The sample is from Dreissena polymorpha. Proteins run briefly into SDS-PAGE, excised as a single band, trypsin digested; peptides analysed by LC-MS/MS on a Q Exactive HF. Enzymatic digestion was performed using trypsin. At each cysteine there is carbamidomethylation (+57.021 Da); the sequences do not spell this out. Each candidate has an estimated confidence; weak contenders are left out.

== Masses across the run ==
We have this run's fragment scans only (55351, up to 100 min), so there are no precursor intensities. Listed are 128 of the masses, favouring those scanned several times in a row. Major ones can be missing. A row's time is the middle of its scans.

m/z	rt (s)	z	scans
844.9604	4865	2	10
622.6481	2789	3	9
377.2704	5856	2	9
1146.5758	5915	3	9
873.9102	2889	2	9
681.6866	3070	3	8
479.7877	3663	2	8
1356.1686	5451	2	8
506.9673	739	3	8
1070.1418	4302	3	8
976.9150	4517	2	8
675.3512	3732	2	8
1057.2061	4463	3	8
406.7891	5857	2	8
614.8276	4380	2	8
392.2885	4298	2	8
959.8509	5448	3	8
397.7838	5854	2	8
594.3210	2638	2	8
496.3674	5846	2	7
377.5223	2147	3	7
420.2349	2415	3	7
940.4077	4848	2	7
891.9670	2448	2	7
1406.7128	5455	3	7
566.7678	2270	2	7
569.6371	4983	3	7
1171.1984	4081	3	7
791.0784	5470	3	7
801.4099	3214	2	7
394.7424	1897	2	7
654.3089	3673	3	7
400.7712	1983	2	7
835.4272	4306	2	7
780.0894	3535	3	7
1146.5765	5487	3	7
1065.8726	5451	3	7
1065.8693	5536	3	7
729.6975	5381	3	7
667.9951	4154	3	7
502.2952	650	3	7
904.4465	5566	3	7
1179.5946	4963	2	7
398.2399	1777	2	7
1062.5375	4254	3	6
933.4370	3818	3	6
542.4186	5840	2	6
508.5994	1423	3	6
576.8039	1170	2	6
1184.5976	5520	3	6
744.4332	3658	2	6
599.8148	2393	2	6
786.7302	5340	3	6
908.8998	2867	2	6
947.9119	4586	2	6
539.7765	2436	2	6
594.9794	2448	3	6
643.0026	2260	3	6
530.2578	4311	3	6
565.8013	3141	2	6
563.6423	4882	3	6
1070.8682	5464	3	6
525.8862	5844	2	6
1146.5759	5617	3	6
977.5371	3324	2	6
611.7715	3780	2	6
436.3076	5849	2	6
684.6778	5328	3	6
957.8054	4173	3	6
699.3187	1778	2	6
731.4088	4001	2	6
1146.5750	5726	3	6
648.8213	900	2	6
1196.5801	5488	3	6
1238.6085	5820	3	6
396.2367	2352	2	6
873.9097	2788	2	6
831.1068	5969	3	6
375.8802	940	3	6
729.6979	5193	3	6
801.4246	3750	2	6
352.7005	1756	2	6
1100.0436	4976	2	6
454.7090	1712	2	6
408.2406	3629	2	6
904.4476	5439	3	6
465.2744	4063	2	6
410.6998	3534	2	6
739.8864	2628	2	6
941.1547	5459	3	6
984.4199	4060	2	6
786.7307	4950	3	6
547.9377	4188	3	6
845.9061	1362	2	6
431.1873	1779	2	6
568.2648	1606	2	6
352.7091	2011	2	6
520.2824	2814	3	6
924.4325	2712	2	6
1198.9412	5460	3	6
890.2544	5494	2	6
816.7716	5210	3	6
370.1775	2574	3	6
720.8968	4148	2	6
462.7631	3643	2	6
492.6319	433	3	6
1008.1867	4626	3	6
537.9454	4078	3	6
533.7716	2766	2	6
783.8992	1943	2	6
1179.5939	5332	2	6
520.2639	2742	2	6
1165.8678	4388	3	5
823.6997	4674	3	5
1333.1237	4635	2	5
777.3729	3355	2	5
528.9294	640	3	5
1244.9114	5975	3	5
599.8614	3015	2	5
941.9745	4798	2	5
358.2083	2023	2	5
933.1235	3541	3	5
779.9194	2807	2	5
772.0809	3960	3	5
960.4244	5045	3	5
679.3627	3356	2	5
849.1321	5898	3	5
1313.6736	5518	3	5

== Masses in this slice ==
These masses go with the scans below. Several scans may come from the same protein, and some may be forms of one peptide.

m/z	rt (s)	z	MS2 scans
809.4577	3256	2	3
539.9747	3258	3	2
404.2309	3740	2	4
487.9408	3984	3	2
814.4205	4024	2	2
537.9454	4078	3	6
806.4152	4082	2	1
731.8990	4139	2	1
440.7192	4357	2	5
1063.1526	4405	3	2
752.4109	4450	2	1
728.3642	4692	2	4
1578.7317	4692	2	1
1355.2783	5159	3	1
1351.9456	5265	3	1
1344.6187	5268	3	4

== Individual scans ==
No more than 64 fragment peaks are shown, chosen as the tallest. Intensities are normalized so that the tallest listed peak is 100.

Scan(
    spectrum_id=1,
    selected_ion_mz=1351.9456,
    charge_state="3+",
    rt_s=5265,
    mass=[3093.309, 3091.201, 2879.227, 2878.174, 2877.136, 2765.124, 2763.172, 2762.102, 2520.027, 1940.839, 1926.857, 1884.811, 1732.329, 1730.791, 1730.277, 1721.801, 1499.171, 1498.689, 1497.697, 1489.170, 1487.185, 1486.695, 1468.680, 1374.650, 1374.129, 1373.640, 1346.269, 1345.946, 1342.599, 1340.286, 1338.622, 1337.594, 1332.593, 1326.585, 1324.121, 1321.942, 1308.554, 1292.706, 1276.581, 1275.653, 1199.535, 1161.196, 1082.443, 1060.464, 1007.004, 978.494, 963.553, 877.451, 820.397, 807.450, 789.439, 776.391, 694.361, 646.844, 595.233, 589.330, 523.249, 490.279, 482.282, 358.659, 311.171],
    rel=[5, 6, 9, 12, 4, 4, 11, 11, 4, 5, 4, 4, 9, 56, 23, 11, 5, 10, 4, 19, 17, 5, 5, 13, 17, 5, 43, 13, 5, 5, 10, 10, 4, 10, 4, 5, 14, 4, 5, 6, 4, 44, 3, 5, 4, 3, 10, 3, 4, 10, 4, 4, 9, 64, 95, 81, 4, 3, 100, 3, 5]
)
Labelled peaks: 490.279 y4; 694.361 y6; 807.450 y7; 963.553 y8; 482.282 y8^2; 589.330 y10^2; 646.844 y11^2; 776.391 y14^2; 978.494 y18^2; 1007.004 y19^2; 1324.121 y25^2; 1373.640 y26^2; 1486.695 y28^2; 1730.277 y32^2; 595.233 b5; 1082.443 b9; 1308.554 b11; 1721.801 b16; 2762.102 b26; 2877.136 b27; 1275.653 y11-NH3; 311.171 b3-H2O; 1345.946 precursor-H2O^3; 1346.269 precursor-NH3^3; 1730.791 y32^2 iso1
ID: NLTEDGPFWPEVGSGICCGIFGSSGDDVDRLGFAMLR plus a sodium ion in place of a proton (+21.982 Da), site not determined
Assignment confidence: tentative

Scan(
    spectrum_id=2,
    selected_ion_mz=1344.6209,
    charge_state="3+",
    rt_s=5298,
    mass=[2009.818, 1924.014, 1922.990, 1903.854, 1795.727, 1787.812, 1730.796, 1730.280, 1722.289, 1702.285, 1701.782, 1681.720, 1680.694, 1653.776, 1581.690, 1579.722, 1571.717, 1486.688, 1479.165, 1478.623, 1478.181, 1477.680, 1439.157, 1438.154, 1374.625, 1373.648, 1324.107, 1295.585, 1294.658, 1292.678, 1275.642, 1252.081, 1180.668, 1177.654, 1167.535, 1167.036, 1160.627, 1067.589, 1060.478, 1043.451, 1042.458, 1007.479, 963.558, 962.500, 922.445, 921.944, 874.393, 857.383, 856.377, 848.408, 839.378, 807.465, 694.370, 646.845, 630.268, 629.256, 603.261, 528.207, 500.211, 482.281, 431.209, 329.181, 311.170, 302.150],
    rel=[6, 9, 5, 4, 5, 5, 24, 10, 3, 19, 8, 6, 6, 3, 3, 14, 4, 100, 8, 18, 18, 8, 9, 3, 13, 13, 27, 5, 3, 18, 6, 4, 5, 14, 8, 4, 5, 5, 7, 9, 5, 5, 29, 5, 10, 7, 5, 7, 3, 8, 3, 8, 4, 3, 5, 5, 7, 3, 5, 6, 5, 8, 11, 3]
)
Labelled peaks: 694.370 y6; 807.465 y7; 963.558 y8; 482.281 y8^2; 1177.654 y10; 1292.678 y11; 646.845 y11^2; 848.408 y16^2; 921.944 y17^2; 1167.036 y21^2; 1252.081 y23^2; 1295.585 y24^2; 1324.107 y25^2; 1373.648 y26^2; 1438.154 y27^2; 1486.688 y28^2; 1579.722 y29^2; 1701.782 y31^2; 1730.280 y32^2; 1787.812 y33^2; 329.181 b3; 630.268 b6; 874.393 b8; 1060.478 b9; 1160.627 y10-NH3; 1275.642 y11-NH3; 1477.680 y28-H2O^2; 1478.181 y28-NH3^2; 311.170 b3-H2O; 856.377 b8-H2O; 1042.458 b9-H2O; 1043.451 b9-NH3; 302.150 GPF internal; 431.209 PFW internal; 922.445 y17^2 iso1; 1167.535 y21^2 iso1; 1702.285 y31^2 iso1; 1730.796 y32^2 iso1
ID: NLTEDGPFWPEVGSGICCGIFGSSGDDVDRLGFAMLR
Assignment confidence: firm

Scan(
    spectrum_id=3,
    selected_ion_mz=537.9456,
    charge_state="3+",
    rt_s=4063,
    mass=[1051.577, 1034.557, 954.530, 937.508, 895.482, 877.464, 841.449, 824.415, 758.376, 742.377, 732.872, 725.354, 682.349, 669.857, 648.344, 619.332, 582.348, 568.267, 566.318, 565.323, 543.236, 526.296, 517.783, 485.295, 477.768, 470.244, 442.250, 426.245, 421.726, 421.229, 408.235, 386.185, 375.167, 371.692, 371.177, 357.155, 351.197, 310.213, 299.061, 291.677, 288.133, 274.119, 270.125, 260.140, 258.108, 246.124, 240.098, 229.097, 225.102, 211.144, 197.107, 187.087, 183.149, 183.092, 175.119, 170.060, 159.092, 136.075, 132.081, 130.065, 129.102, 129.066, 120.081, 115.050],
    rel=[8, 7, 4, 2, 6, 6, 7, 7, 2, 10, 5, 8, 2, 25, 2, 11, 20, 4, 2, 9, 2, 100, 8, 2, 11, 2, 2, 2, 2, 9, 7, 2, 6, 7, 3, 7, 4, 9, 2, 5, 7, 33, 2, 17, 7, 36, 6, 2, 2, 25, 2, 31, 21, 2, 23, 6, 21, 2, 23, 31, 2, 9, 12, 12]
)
Labelled peaks: 175.119 y1; 485.295 y4; 582.348 y5; 291.677 y5^2; 742.377 y6; 371.692 y6^2; 841.449 y7; 421.229 y7^2; 954.530 y8; 477.768 y8^2; 1051.577 y9; 526.296 y9^2; 619.332 y10^2; 669.857 y11^2; 274.119 b2; 375.167 b3; 565.323 y5-NH3; 725.354 y6-NH3; 824.415 y7-NH3; 937.508 y8-NH3; 1034.557 y9-NH3; 517.783 y9-NH3^2; 357.155 b3-H2O; 543.236 b4-H2O; 246.124 a2; 183.149 PL-CO internal; 211.144 PL internal; 260.140 WT-CO internal; 270.125 WT-H2O internal; 288.133 WT internal; 310.213 PLV internal; 408.235 PPGR internal; 470.244 PLVC internal; 159.092 imm(W)
ID: SWTWPLVCPPGRR
Assignment confidence: firm

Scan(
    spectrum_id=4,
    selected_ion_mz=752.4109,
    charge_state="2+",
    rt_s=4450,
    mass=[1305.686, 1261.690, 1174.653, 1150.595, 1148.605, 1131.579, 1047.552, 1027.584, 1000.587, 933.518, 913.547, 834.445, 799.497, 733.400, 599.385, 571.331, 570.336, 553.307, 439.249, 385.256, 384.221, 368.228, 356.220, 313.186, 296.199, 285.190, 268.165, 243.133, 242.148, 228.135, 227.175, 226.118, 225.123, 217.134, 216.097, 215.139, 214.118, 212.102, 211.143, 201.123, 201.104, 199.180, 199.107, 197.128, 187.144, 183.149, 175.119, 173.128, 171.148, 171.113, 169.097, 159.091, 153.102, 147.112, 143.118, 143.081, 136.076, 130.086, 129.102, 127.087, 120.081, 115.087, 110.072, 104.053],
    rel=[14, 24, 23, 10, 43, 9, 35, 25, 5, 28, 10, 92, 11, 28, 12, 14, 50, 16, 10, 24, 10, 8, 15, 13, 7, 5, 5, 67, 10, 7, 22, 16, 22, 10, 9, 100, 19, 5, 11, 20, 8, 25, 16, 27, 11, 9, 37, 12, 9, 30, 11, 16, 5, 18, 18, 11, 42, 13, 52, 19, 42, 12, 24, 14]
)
Labelled peaks: 175.119 y1; 570.336 y5; 733.400 y6; 834.445 y7; 933.518 y8; 1047.552 y9; 1148.605 y10; 1261.690 y11; 243.133 b2; 356.220 b3; 1131.579 y10-NH3; 225.123 b2-H2O; 439.249 b4-H2O; 215.139 a2; 173.128 VT-CO internal; 199.180 IL-CO internal; 201.123 VT internal; 212.102 PN internal; 214.118 NV internal; 216.097 TN internal; 227.175 IL internal; 228.135 NL internal; 136.076 imm(Y)
ID: (ac)-SILTNVTYPNLAR
Assignment confidence: good

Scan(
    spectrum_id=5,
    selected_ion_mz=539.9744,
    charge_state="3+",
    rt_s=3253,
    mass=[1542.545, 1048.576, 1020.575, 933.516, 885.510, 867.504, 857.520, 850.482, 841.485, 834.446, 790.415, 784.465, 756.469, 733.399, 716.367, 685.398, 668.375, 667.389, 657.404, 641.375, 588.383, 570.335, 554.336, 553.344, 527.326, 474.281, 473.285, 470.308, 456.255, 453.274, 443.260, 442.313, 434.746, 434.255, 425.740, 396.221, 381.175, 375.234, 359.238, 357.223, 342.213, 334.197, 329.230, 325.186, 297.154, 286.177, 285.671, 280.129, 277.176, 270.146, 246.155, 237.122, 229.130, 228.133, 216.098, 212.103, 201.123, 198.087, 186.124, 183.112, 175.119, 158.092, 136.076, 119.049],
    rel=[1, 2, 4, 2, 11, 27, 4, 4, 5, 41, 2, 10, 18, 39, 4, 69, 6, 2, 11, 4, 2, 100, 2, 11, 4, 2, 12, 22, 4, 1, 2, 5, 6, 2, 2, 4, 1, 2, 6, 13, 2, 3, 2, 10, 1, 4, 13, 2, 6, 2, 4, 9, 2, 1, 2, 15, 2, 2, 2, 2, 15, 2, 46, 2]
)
Compared with scan 4, the neutral mass is about 114.09 Da heavier. The peaks in common include scan 4's y1, y5, y6, y7 and y8. Shifted by that mass: scan 4's b2 to 357.223 (b3 here), b3 to 470.308 (b4 here).
Labelled peaks: 175.119 y1; 246.155 y2; 359.238 y3; 473.285 y4; 570.335 y5; 285.671 y5^2; 733.399 y6; 834.446 y7; 933.516 y8; 357.223 b3; 470.308 b4; 685.398 b6; 784.465 b7; 885.510 b8; 443.260 b8^2; 1048.576 b9; 158.092 y1-NH3; 229.130 y2-NH3; 342.213 y3-NH3; 456.255 y4-NH3; 716.367 y6-NH3; 553.344 b5-H2O; 277.176 b5-H2O^2; 667.389 b6-H2O; 668.375 b6-NH3; 334.197 b6-H2O^2; 867.504 b8-H2O; 434.255 b8-H2O^2; 434.746 b8-NH3^2; 329.230 a3; 442.313 a4; 657.404 a6; 756.469 a7; 857.520 a8; 183.112 SI-H2O internal; 198.087 TN-H2O internal; 201.123 SI internal; 212.103 PN internal; 216.098 TN internal; 228.133 NL internal; 325.186 PNL internal; 396.221 PNLA internal; 136.076 imm(Y)
ID: RSILTNVTYPNLAR
Assignment confidence: firm

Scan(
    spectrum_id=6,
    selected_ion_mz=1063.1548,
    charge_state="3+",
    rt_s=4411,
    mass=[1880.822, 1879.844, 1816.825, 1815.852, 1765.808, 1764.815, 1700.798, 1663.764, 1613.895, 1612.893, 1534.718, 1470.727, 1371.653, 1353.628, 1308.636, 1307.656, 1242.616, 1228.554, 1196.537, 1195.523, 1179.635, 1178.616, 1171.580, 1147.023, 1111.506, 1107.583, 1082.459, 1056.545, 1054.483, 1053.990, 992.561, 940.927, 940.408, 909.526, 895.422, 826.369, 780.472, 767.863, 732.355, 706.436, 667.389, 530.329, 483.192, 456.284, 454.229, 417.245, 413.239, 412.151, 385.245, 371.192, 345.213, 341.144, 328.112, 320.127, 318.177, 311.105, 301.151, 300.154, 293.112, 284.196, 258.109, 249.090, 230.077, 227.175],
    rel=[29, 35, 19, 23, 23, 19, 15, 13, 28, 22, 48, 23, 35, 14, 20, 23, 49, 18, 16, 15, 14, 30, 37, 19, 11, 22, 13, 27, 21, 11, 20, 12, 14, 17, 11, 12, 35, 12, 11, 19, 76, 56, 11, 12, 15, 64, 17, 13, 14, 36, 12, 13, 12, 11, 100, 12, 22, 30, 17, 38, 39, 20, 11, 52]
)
Labelled peaks: 318.177 y3; 417.245 y4; 530.329 y5; 667.389 y6; 780.472 y7; 909.526 y8; 1056.545 y9; 1171.580 y10; 1242.616 y11; 1371.653 y12; 1534.718 y13; 767.863 y13^2; 1663.764 y14; 1764.815 y15; 1879.844 y16; 940.408 y16^2; 1053.990 y18^2; 1111.506 y19^2; 1147.023 y20^2; 1228.554 y21^2; 227.175 b2; 284.196 b3; 413.239 b4; 732.355 b7; 895.422 b8; 1195.523 b11; 301.151 y3-NH3; 1107.583 y10-CH4SO; 1178.616 y11-CH4SO; 1307.656 y12-CH4SO; 1353.628 y12-H2O; 1470.727 y13-CH4SO; 385.245 a4; 230.077 DN internal; 249.090 TM(ox) internal; 258.109 GEA internal; 293.112 EY internal; 300.154 LGE internal; 311.105 M(ox)Y internal; 320.127 ATM(ox) internal; 371.192 LGEA internal; 412.151 TM(ox)Y internal; 483.192 ATM(ox)Y internal; 1054.483 y18^2 iso1; 1765.808 y15 iso1
ID: ILGEATM(ox)YADNIDTEYEADM(ox)ELHLVNGK
Assignment confidence: firm

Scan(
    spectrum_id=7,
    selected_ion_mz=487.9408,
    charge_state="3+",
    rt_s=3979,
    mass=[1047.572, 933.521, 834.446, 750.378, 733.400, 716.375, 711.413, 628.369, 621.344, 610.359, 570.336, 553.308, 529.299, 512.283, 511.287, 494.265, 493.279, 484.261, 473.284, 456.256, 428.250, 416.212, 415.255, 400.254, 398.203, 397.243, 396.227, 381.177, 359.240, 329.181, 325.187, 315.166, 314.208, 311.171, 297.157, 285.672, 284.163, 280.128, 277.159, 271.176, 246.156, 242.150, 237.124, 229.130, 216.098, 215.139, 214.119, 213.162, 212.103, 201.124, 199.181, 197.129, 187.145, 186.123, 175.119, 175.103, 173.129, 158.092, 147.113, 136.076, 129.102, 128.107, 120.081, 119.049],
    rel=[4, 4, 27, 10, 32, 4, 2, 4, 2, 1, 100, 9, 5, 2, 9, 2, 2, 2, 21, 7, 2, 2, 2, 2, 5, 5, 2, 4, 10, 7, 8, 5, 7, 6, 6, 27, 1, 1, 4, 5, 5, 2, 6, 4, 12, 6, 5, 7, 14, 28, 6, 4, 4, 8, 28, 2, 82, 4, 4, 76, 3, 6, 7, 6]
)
Against scan 4, this peptide measures about 42.01 Da lighter. Shared peaks include scan 4's y1, y5, y6, y7 and y8. Moved by the same mass: scan 4's b2 to 201.124, b3 to 314.208.
Labelled peaks: 175.119 y1; 246.156 y2; 359.240 y3; 473.284 y4; 570.336 y5; 285.672 y5^2; 733.400 y6; 834.446 y7; 933.521 y8; 201.124 b2; 314.208 b3; 415.255 b4; 529.299 b5; 628.369 b6; 158.092 y1-NH3; 229.130 y2-NH3; 456.256 y4-NH3; 553.308 y5-NH3; 277.159 y5-NH3^2; 716.375 y6-NH3; 397.243 b4-H2O; 511.287 b5-H2O; 610.359 b6-H2O; 173.129 a2; 186.123 NV-CO internal; 187.145 LT-CO internal; 197.129 LT-H2O internal; 212.103 PN internal; 214.119 NV internal; 215.139 LT internal; 216.098 TN internal; 297.157 TNV-H2O internal; 311.171 LTN-H2O internal; 315.166 TNV internal; 325.187 PNL internal; 329.181 LTN internal; 396.227 PNLA internal; 416.212 TNVT internal; 428.250 LTNV internal; 136.076 imm(Y)
ID: SILTNVTYPNLAR
Assignment confidence: firm

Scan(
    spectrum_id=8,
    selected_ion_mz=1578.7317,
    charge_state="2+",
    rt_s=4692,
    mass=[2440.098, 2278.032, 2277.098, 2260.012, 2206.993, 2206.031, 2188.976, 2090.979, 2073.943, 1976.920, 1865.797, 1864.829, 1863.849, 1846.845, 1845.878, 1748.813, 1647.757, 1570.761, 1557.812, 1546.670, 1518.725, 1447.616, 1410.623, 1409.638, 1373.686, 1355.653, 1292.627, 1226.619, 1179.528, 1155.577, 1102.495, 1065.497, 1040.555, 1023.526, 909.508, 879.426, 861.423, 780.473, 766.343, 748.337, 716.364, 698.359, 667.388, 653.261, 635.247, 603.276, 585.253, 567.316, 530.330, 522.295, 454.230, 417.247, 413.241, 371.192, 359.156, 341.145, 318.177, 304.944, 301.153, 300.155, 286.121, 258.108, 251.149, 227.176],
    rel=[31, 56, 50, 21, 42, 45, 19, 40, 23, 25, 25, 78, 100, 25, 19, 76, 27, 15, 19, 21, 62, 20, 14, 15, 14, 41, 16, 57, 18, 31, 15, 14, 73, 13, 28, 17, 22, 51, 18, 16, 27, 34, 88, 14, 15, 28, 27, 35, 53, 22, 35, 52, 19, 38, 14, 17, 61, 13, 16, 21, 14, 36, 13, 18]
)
Labelled peaks: 318.177 y3; 417.247 y4; 530.330 y5; 667.388 y6; 780.473 y7; 909.508 y8; 1040.555 y9; 1155.577 y10; 1226.619 y11; 1355.653 y12; 1518.725 y13; 1647.757 y14; 1748.813 y15; 1863.849 y16; 1976.920 y17; 2090.979 y18; 2206.031 y19; 2440.098 y21; 227.176 b2; 413.241 b4; 716.364 b7; 879.426 b8; 1065.497 b10; 1179.528 b11; 1292.627 b12; 301.153 y3-NH3; 1023.526 y9-NH3; 1846.845 y16-NH3; 2073.943 y18-NH3; 2188.976 y19-NH3; 2260.012 y20-NH3; 567.316 b6-H2O; 698.359 b7-H2O; 861.423 b8-H2O; 1410.623 b25-H2O^2; 251.149 LH internal; 258.108 GEA internal; 300.155 LGE internal; 359.156 GEAT internal; 371.192 LGEA internal
ID: ILGEATMYADNIDTEYEADMELHLVNGK picked at isotope +1
Assignment confidence: firm

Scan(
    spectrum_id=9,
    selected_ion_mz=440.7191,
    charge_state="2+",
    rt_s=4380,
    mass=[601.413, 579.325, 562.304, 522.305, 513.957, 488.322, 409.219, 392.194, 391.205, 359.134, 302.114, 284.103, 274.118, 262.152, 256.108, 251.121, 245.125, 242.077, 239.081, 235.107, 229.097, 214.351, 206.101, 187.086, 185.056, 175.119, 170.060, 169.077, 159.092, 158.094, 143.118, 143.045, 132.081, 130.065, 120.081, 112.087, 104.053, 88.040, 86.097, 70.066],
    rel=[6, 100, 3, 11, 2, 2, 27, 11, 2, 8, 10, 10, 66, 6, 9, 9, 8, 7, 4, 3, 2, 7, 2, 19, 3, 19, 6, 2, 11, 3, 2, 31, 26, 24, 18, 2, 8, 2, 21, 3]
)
Labelled peaks: 175.119 y1; 262.152 y2; 409.219 y3; 522.305 y4; 579.325 y5; 302.114 b2; 359.134 b3; 158.094 y1-NH3; 245.125 y2-NH3; 391.205 y3-H2O; 392.194 y3-NH3; 562.304 y5-NH3; 284.103 b2-H2O; 88.040 a1; 274.118 a2; 235.107 FS internal; 86.097 imm(L/I); 112.087 imm(R-NH3); 120.081 imm(F); 159.092 imm(W)
ID: DWGIFSR
Assignment confidence: firm

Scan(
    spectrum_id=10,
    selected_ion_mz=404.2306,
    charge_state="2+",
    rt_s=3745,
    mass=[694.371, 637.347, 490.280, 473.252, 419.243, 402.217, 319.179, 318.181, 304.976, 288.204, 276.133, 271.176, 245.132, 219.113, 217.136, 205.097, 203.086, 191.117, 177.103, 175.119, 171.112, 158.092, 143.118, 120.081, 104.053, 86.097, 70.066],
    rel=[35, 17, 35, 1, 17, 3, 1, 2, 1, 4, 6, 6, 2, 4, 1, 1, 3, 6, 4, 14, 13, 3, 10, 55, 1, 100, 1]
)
Labelled peaks: 175.119 y1; 288.204 y2; 419.243 y3; 490.280 y4; 637.347 y5; 319.179 y5^2; 694.371 y6; 171.112 b2; 318.181 b3; 158.092 y1-NH3; 271.176 y2-NH3; 402.217 y3-NH3; 473.252 y4-NH3; 143.118 a2; 177.103 GF-CO internal; 191.117 FA-CO internal; 203.086 AM internal; 205.097 GF internal; 217.136 ML-CO internal; 219.113 FA internal; 245.132 ML internal; 276.133 GFA internal; 86.097 imm(L/I); 104.053 imm(M); 120.081 imm(F)
ID: LGFAMLR
Assignment confidence: firm

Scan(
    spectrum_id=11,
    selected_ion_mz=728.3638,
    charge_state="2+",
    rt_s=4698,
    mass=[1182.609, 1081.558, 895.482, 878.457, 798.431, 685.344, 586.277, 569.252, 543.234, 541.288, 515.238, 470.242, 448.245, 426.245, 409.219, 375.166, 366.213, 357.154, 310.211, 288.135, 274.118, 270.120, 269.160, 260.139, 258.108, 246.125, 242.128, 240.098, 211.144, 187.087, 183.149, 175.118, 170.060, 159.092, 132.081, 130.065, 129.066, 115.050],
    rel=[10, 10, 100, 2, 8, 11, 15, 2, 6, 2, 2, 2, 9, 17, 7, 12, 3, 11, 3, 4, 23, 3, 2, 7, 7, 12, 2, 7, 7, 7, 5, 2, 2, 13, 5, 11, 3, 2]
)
Compared with scan 3, this peptide measures about 156.10 Da lighter. Recurring here: that scan's b2, b3 and y1. Moved by the same mass: scan 3's y5 to 426.245 (y4 here), y6 to 586.277 (y5 here), y7 to 685.344 (y6 here), y8 to 798.431 (y7 here), y9 to 895.482 (y8 here).
Labelled peaks: 175.118 y1; 426.245 y4; 586.277 y5; 685.344 y6; 798.431 y7; 895.482 y8; 448.245 y8^2; 1081.558 y9; 541.288 y9^2; 1182.609 y10; 274.118 b2; 375.166 b3; 409.219 y4-NH3; 569.252 y5-NH3; 878.457 y8-NH3; 357.154 b3-H2O; 543.234 b4-H2O; 246.125 a2; 183.149 PL-CO internal; 211.144 PL internal; 260.139 WT-CO internal; 288.135 WT internal; 310.211 PLV internal; 470.242 PLVC internal; 159.092 imm(W)
ID: SWTWPLVCPPGR
Assignment confidence: firm

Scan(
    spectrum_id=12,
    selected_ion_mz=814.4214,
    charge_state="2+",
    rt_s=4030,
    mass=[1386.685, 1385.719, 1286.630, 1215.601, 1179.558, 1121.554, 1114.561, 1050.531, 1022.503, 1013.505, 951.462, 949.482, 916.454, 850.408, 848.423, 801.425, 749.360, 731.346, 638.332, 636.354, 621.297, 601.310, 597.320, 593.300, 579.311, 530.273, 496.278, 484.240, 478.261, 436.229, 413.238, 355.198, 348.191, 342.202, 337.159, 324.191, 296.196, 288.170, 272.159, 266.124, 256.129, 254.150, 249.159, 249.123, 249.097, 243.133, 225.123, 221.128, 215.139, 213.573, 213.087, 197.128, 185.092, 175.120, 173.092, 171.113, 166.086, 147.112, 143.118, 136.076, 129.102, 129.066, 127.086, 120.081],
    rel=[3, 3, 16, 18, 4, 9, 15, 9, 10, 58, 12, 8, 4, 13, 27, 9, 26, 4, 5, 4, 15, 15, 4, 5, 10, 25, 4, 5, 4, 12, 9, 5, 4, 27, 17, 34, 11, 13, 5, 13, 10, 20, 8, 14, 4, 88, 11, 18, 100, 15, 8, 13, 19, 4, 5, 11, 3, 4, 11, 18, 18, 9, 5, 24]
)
Labelled peaks: 166.086 y1; 530.273 y4; 601.310 y5; 801.425 y7; 916.454 y8; 1013.505 y9; 1114.561 y10; 1215.601 y11; 1286.630 y12; 1385.719 y13; 243.133 b2; 342.202 b3; 413.238 b4; 225.123 b2-H2O; 324.191 b3-H2O; 496.278 b5-H2O; 597.320 b6-H2O; 215.139 a2; 143.118 VA-CO internal; 171.113 VA internal; 173.092 AT internal; 185.092 PD-CO internal; 213.087 PD internal; 254.150 VAT-H2O internal; 266.124 HQ internal; 272.159 VAT internal; 337.159 AHQ internal; 436.229 VAHQ internal; 484.240 PDTVA internal; 621.297 PDTVAH internal; 120.081 imm(F)
ID: EIVATTPDTVAHQVF
Assignment confidence: firm

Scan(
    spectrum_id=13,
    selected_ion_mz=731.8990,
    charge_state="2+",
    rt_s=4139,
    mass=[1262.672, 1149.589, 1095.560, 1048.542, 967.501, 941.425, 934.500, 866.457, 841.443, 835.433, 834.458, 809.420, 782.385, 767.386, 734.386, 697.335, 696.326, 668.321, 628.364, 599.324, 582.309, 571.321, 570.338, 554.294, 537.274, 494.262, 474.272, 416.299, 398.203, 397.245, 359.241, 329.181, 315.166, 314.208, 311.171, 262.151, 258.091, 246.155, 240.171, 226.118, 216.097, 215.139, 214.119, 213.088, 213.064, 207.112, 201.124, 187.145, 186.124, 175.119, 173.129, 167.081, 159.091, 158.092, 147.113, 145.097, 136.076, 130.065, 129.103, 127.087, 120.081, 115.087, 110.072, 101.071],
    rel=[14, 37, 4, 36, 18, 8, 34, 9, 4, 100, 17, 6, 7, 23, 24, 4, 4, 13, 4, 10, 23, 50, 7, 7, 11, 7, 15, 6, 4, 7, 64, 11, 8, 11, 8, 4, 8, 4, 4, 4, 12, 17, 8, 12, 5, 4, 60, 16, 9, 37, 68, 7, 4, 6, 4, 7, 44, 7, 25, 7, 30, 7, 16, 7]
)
Relative to scan 7, this peptide measures about 0.98 Da heavier. The peaks in common include scan 7's b2, b3, b6, y1, y2 and y3. Moved by the same mass: scan 7's y4 to 474.272, y5 to 571.321, y6 to 734.386, y7 to 835.433, y8 to 934.500.
Labelled peaks: 175.119 y1; 246.155 y2; 359.241 y3; 474.272 y4; 571.321 y5; 734.386 y6; 835.433 y7; 934.500 y8; 1048.542 y9; 1149.589 y10; 1262.672 y11; 201.124 b2; 314.208 b3; 628.364 b6; 158.092 y1-NH3; 554.294 y5-NH3; 397.245 b4-H2O; 173.129 a2; 186.124 NV-CO internal; 187.145 LT-CO internal; 213.088 PN(deam) internal; 214.119 NV internal; 215.139 LT internal; 216.097 TN internal; 311.171 LTN-H2O internal; 315.166 TNV internal; 329.181 LTN internal; 136.076 imm(Y)
ID: SILTNVTYPN(deam)LAR
Assignment confidence: firm

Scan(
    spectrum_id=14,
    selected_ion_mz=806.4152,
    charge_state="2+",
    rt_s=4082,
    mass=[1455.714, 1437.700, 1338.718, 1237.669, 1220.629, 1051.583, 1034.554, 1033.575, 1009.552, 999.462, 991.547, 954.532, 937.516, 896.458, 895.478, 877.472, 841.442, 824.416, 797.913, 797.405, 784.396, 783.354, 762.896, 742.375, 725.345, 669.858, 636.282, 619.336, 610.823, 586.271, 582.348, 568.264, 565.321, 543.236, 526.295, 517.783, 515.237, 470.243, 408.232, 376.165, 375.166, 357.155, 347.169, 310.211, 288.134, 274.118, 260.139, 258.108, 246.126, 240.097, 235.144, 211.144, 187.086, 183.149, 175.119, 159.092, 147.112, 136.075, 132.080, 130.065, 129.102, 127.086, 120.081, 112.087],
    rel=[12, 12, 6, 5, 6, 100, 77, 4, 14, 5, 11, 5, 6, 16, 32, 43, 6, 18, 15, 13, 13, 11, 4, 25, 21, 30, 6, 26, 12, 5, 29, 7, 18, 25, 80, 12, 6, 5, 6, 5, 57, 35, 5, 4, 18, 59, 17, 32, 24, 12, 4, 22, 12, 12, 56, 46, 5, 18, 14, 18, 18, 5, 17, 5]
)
The same neutral mass as scan 3, in a different charge state and at about the same time. The peaks in common include scan 3's y5, y6, y7, y8, y9, y9^2, y10^2 and y11^2.
Labelled peaks: 175.119 y1; 582.348 y5; 742.375 y6; 841.442 y7; 954.532 y8; 1051.583 y9; 526.295 y9^2; 1237.669 y10; 619.336 y10^2; 1338.718 y11; 669.858 y11^2; 762.896 y12^2; 274.118 b2; 375.166 b3; 1437.700 b12; 565.321 y5-NH3; 725.345 y6-NH3; 824.416 y7-NH3; 937.516 y8-NH3; 1034.554 y9-NH3; 517.783 y9-NH3^2; 1220.629 y10-NH3; 610.823 y10-NH3^2; 357.155 b3-H2O; 543.236 b4-H2O; 246.126 a2; 347.169 a3; 797.405 precursor-H2O^2; 797.913 precursor-NH3^2; 183.149 PL-CO internal; 211.144 PL internal; 260.139 WT-CO internal; 288.134 WT internal; 310.211 PLV internal; 408.232 PPGR internal; 470.243 PLVC internal; 112.087 imm(R-NH3); 159.092 imm(W)
ID: SWTWPLVCPPGRR
Assignment confidence: firm

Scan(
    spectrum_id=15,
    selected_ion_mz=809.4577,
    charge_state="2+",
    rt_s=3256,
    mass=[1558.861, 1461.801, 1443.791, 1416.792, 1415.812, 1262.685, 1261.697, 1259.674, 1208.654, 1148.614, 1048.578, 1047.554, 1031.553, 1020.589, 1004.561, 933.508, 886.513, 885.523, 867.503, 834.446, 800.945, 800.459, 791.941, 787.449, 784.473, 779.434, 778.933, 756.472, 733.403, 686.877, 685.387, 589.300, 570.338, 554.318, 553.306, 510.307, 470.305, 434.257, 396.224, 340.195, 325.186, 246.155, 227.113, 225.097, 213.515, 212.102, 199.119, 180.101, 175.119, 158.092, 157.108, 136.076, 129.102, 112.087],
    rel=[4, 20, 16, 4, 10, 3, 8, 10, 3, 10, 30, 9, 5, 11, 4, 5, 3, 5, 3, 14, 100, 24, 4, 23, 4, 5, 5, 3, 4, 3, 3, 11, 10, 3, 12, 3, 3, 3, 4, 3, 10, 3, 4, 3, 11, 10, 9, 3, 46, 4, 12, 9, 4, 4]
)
Same neutral mass as scan 5, in a different charge state and at about the same time. Recurring here: scan 5's b8, b9, y1, y2, y5, y6, y7 and y8.
Labelled peaks: 175.119 y1; 246.155 y2; 570.338 y5; 733.403 y6; 834.446 y7; 933.508 y8; 1047.554 y9; 1148.614 y10; 1261.697 y11; 1461.801 y13; 470.305 b4; 685.387 b6; 784.473 b7; 885.523 b8; 1048.578 b9; 1259.674 b11; 686.877 b12^2; 1443.791 b13; 157.108 y1-H2O; 158.092 y1-NH3; 553.306 y5-NH3; 227.113 b2-NH3; 340.195 b3-NH3; 867.503 b8-H2O; 434.257 b8-H2O^2; 1031.553 b9-NH3; 756.472 a7; 1020.589 a9; 800.459 precursor-H2O^2; 800.945 precursor-NH3^2; 212.102 PN internal; 325.186 PNL internal; 396.224 PNLA internal; 112.087 imm(R-NH3); 136.076 imm(Y)
ID: RSILTNVTYPNLAR
Assignment confidence: firm

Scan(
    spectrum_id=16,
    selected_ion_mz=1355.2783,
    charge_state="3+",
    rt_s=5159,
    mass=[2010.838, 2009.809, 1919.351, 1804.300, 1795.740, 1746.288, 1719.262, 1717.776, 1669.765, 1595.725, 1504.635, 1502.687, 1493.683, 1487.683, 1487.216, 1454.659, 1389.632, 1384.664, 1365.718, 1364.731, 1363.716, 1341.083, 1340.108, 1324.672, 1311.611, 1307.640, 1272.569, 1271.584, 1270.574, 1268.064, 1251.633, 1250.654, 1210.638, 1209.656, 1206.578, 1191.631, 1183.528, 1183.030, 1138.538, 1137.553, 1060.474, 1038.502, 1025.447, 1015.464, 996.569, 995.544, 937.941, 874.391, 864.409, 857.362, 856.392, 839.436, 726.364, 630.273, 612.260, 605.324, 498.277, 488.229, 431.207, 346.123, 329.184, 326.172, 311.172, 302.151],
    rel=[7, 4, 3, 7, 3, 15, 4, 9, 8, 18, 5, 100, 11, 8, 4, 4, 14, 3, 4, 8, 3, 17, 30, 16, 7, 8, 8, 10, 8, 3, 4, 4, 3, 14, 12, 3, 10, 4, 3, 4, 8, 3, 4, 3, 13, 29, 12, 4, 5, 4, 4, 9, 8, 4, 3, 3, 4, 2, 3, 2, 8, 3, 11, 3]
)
Labelled peaks: 726.364 y6; 839.436 y7; 995.544 y8; 498.277 y8^2; 1209.656 y10; 605.324 y10^2; 1324.672 y11; 864.409 y16^2; 937.941 y17^2; 1183.030 y21^2; 1268.064 y23^2; 1311.611 y24^2; 1340.108 y25^2; 1389.632 y26^2; 1502.687 y28^2; 1595.725 y29^2; 1717.776 y31^2; 1746.288 y32^2; 329.184 b3; 630.273 b6; 874.391 b8; 1060.474 b9; 1669.765 b31^2; 1191.631 y10-H2O; 1307.640 y11-NH3; 1493.683 y28-H2O^2; 311.172 b3-H2O; 612.260 b6-H2O; 856.392 b8-H2O; 857.362 b8-NH3; 302.151 GPF internal; 326.172 PEV internal; 346.123 TED internal; 431.207 PFW internal; 488.229 GPFW internal; 1183.528 y21^2 iso1
ID: NLTEDGPFWPEVGSGICCGIFGSSGDDVDRLGFAM(diox)LR
Assignment confidence: speculative

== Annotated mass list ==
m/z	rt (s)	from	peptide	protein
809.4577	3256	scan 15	RSILTNVTYPNLAR	Jacalin-type lectin domain-containing protein (A0A9D4M163)
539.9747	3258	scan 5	RSILTNVTYPNLAR	Jacalin-type lectin domain-containing protein (A0A9D4M163)
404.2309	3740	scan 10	LGFAMLR	Jacalin-type lectin domain-containing protein (A0A9D4M163)
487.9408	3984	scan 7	SILTNVTYPNLAR	Jacalin-type lectin domain-containing protein (A0A9D4M163)
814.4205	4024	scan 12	EIVATTPDTVAHQVF	Jacalin-type lectin domain-containing protein (A0A9D4M163)
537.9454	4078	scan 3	SWTWPLVCPPGRR	Jacalin-type lectin domain-containing protein (A0A9D4M163)
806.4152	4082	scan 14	SWTWPLVCPPGRR	Jacalin-type lectin domain-containing protein (A0A9D4M163)
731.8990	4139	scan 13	SILTNVTYPN(deam)LAR	Jacalin-type lectin domain-containing protein (A0A9D4M163)
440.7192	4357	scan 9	DWGIFSR	Jacalin-type lectin domain-containing protein (A0A9D4M163)
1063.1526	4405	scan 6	ILGEATM(ox)YADNIDTEYEADM(ox)ELHLVNGK	Jacalin-type lectin domain-containing protein (A0A9D4M163)
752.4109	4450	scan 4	(ac)-SILTNVTYPNLAR	Jacalin-type lectin domain-containing protein (A0A9D4M163)
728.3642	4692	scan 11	SWTWPLVCPPGR	Jacalin-type lectin domain-containing protein (A0A9D4M163)
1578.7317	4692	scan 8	ILGEATMYADNIDTEYEADMELHLVNGK picked at isotope +1	Jacalin-type lectin domain-containing protein (A0A9D4M163)
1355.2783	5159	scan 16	NLTEDGPFWPEVGSGICCGIFGSSGDDVDRLGFAM(diox)LR (only a guess)	Jacalin-type lectin domain-containing protein (A0A9D4M163), if the peptide is right
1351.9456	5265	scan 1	NLTEDGPFWPEVGSGICCGIFGSSGDDVDRLGFAMLR, carrying a sodium ion in place of a proton (+21.982 Da) at an undetermined site (only a guess)	Jacalin-type lectin domain-containing protein (A0A9D4M163), if the peptide is right
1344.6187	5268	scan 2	NLTEDGPFWPEVGSGICCGIFGSSGDDVDRLGFAMLR	Jacalin-type lectin domain-containing protein (A0A9D4M163)

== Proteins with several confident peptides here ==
- Scans 2, 3, 4, 5, 6, 7, 8, 9, 10, 11, 12, 13, 14 and 15: 9 peptides of Jacalin-type lectin domain-containing protein (DPMN_032081, A0A9D4M163). These scans cover residues 146-189, 193-221 and 294-334 of its 365 residues. Scans 1 and 16 may belong here too.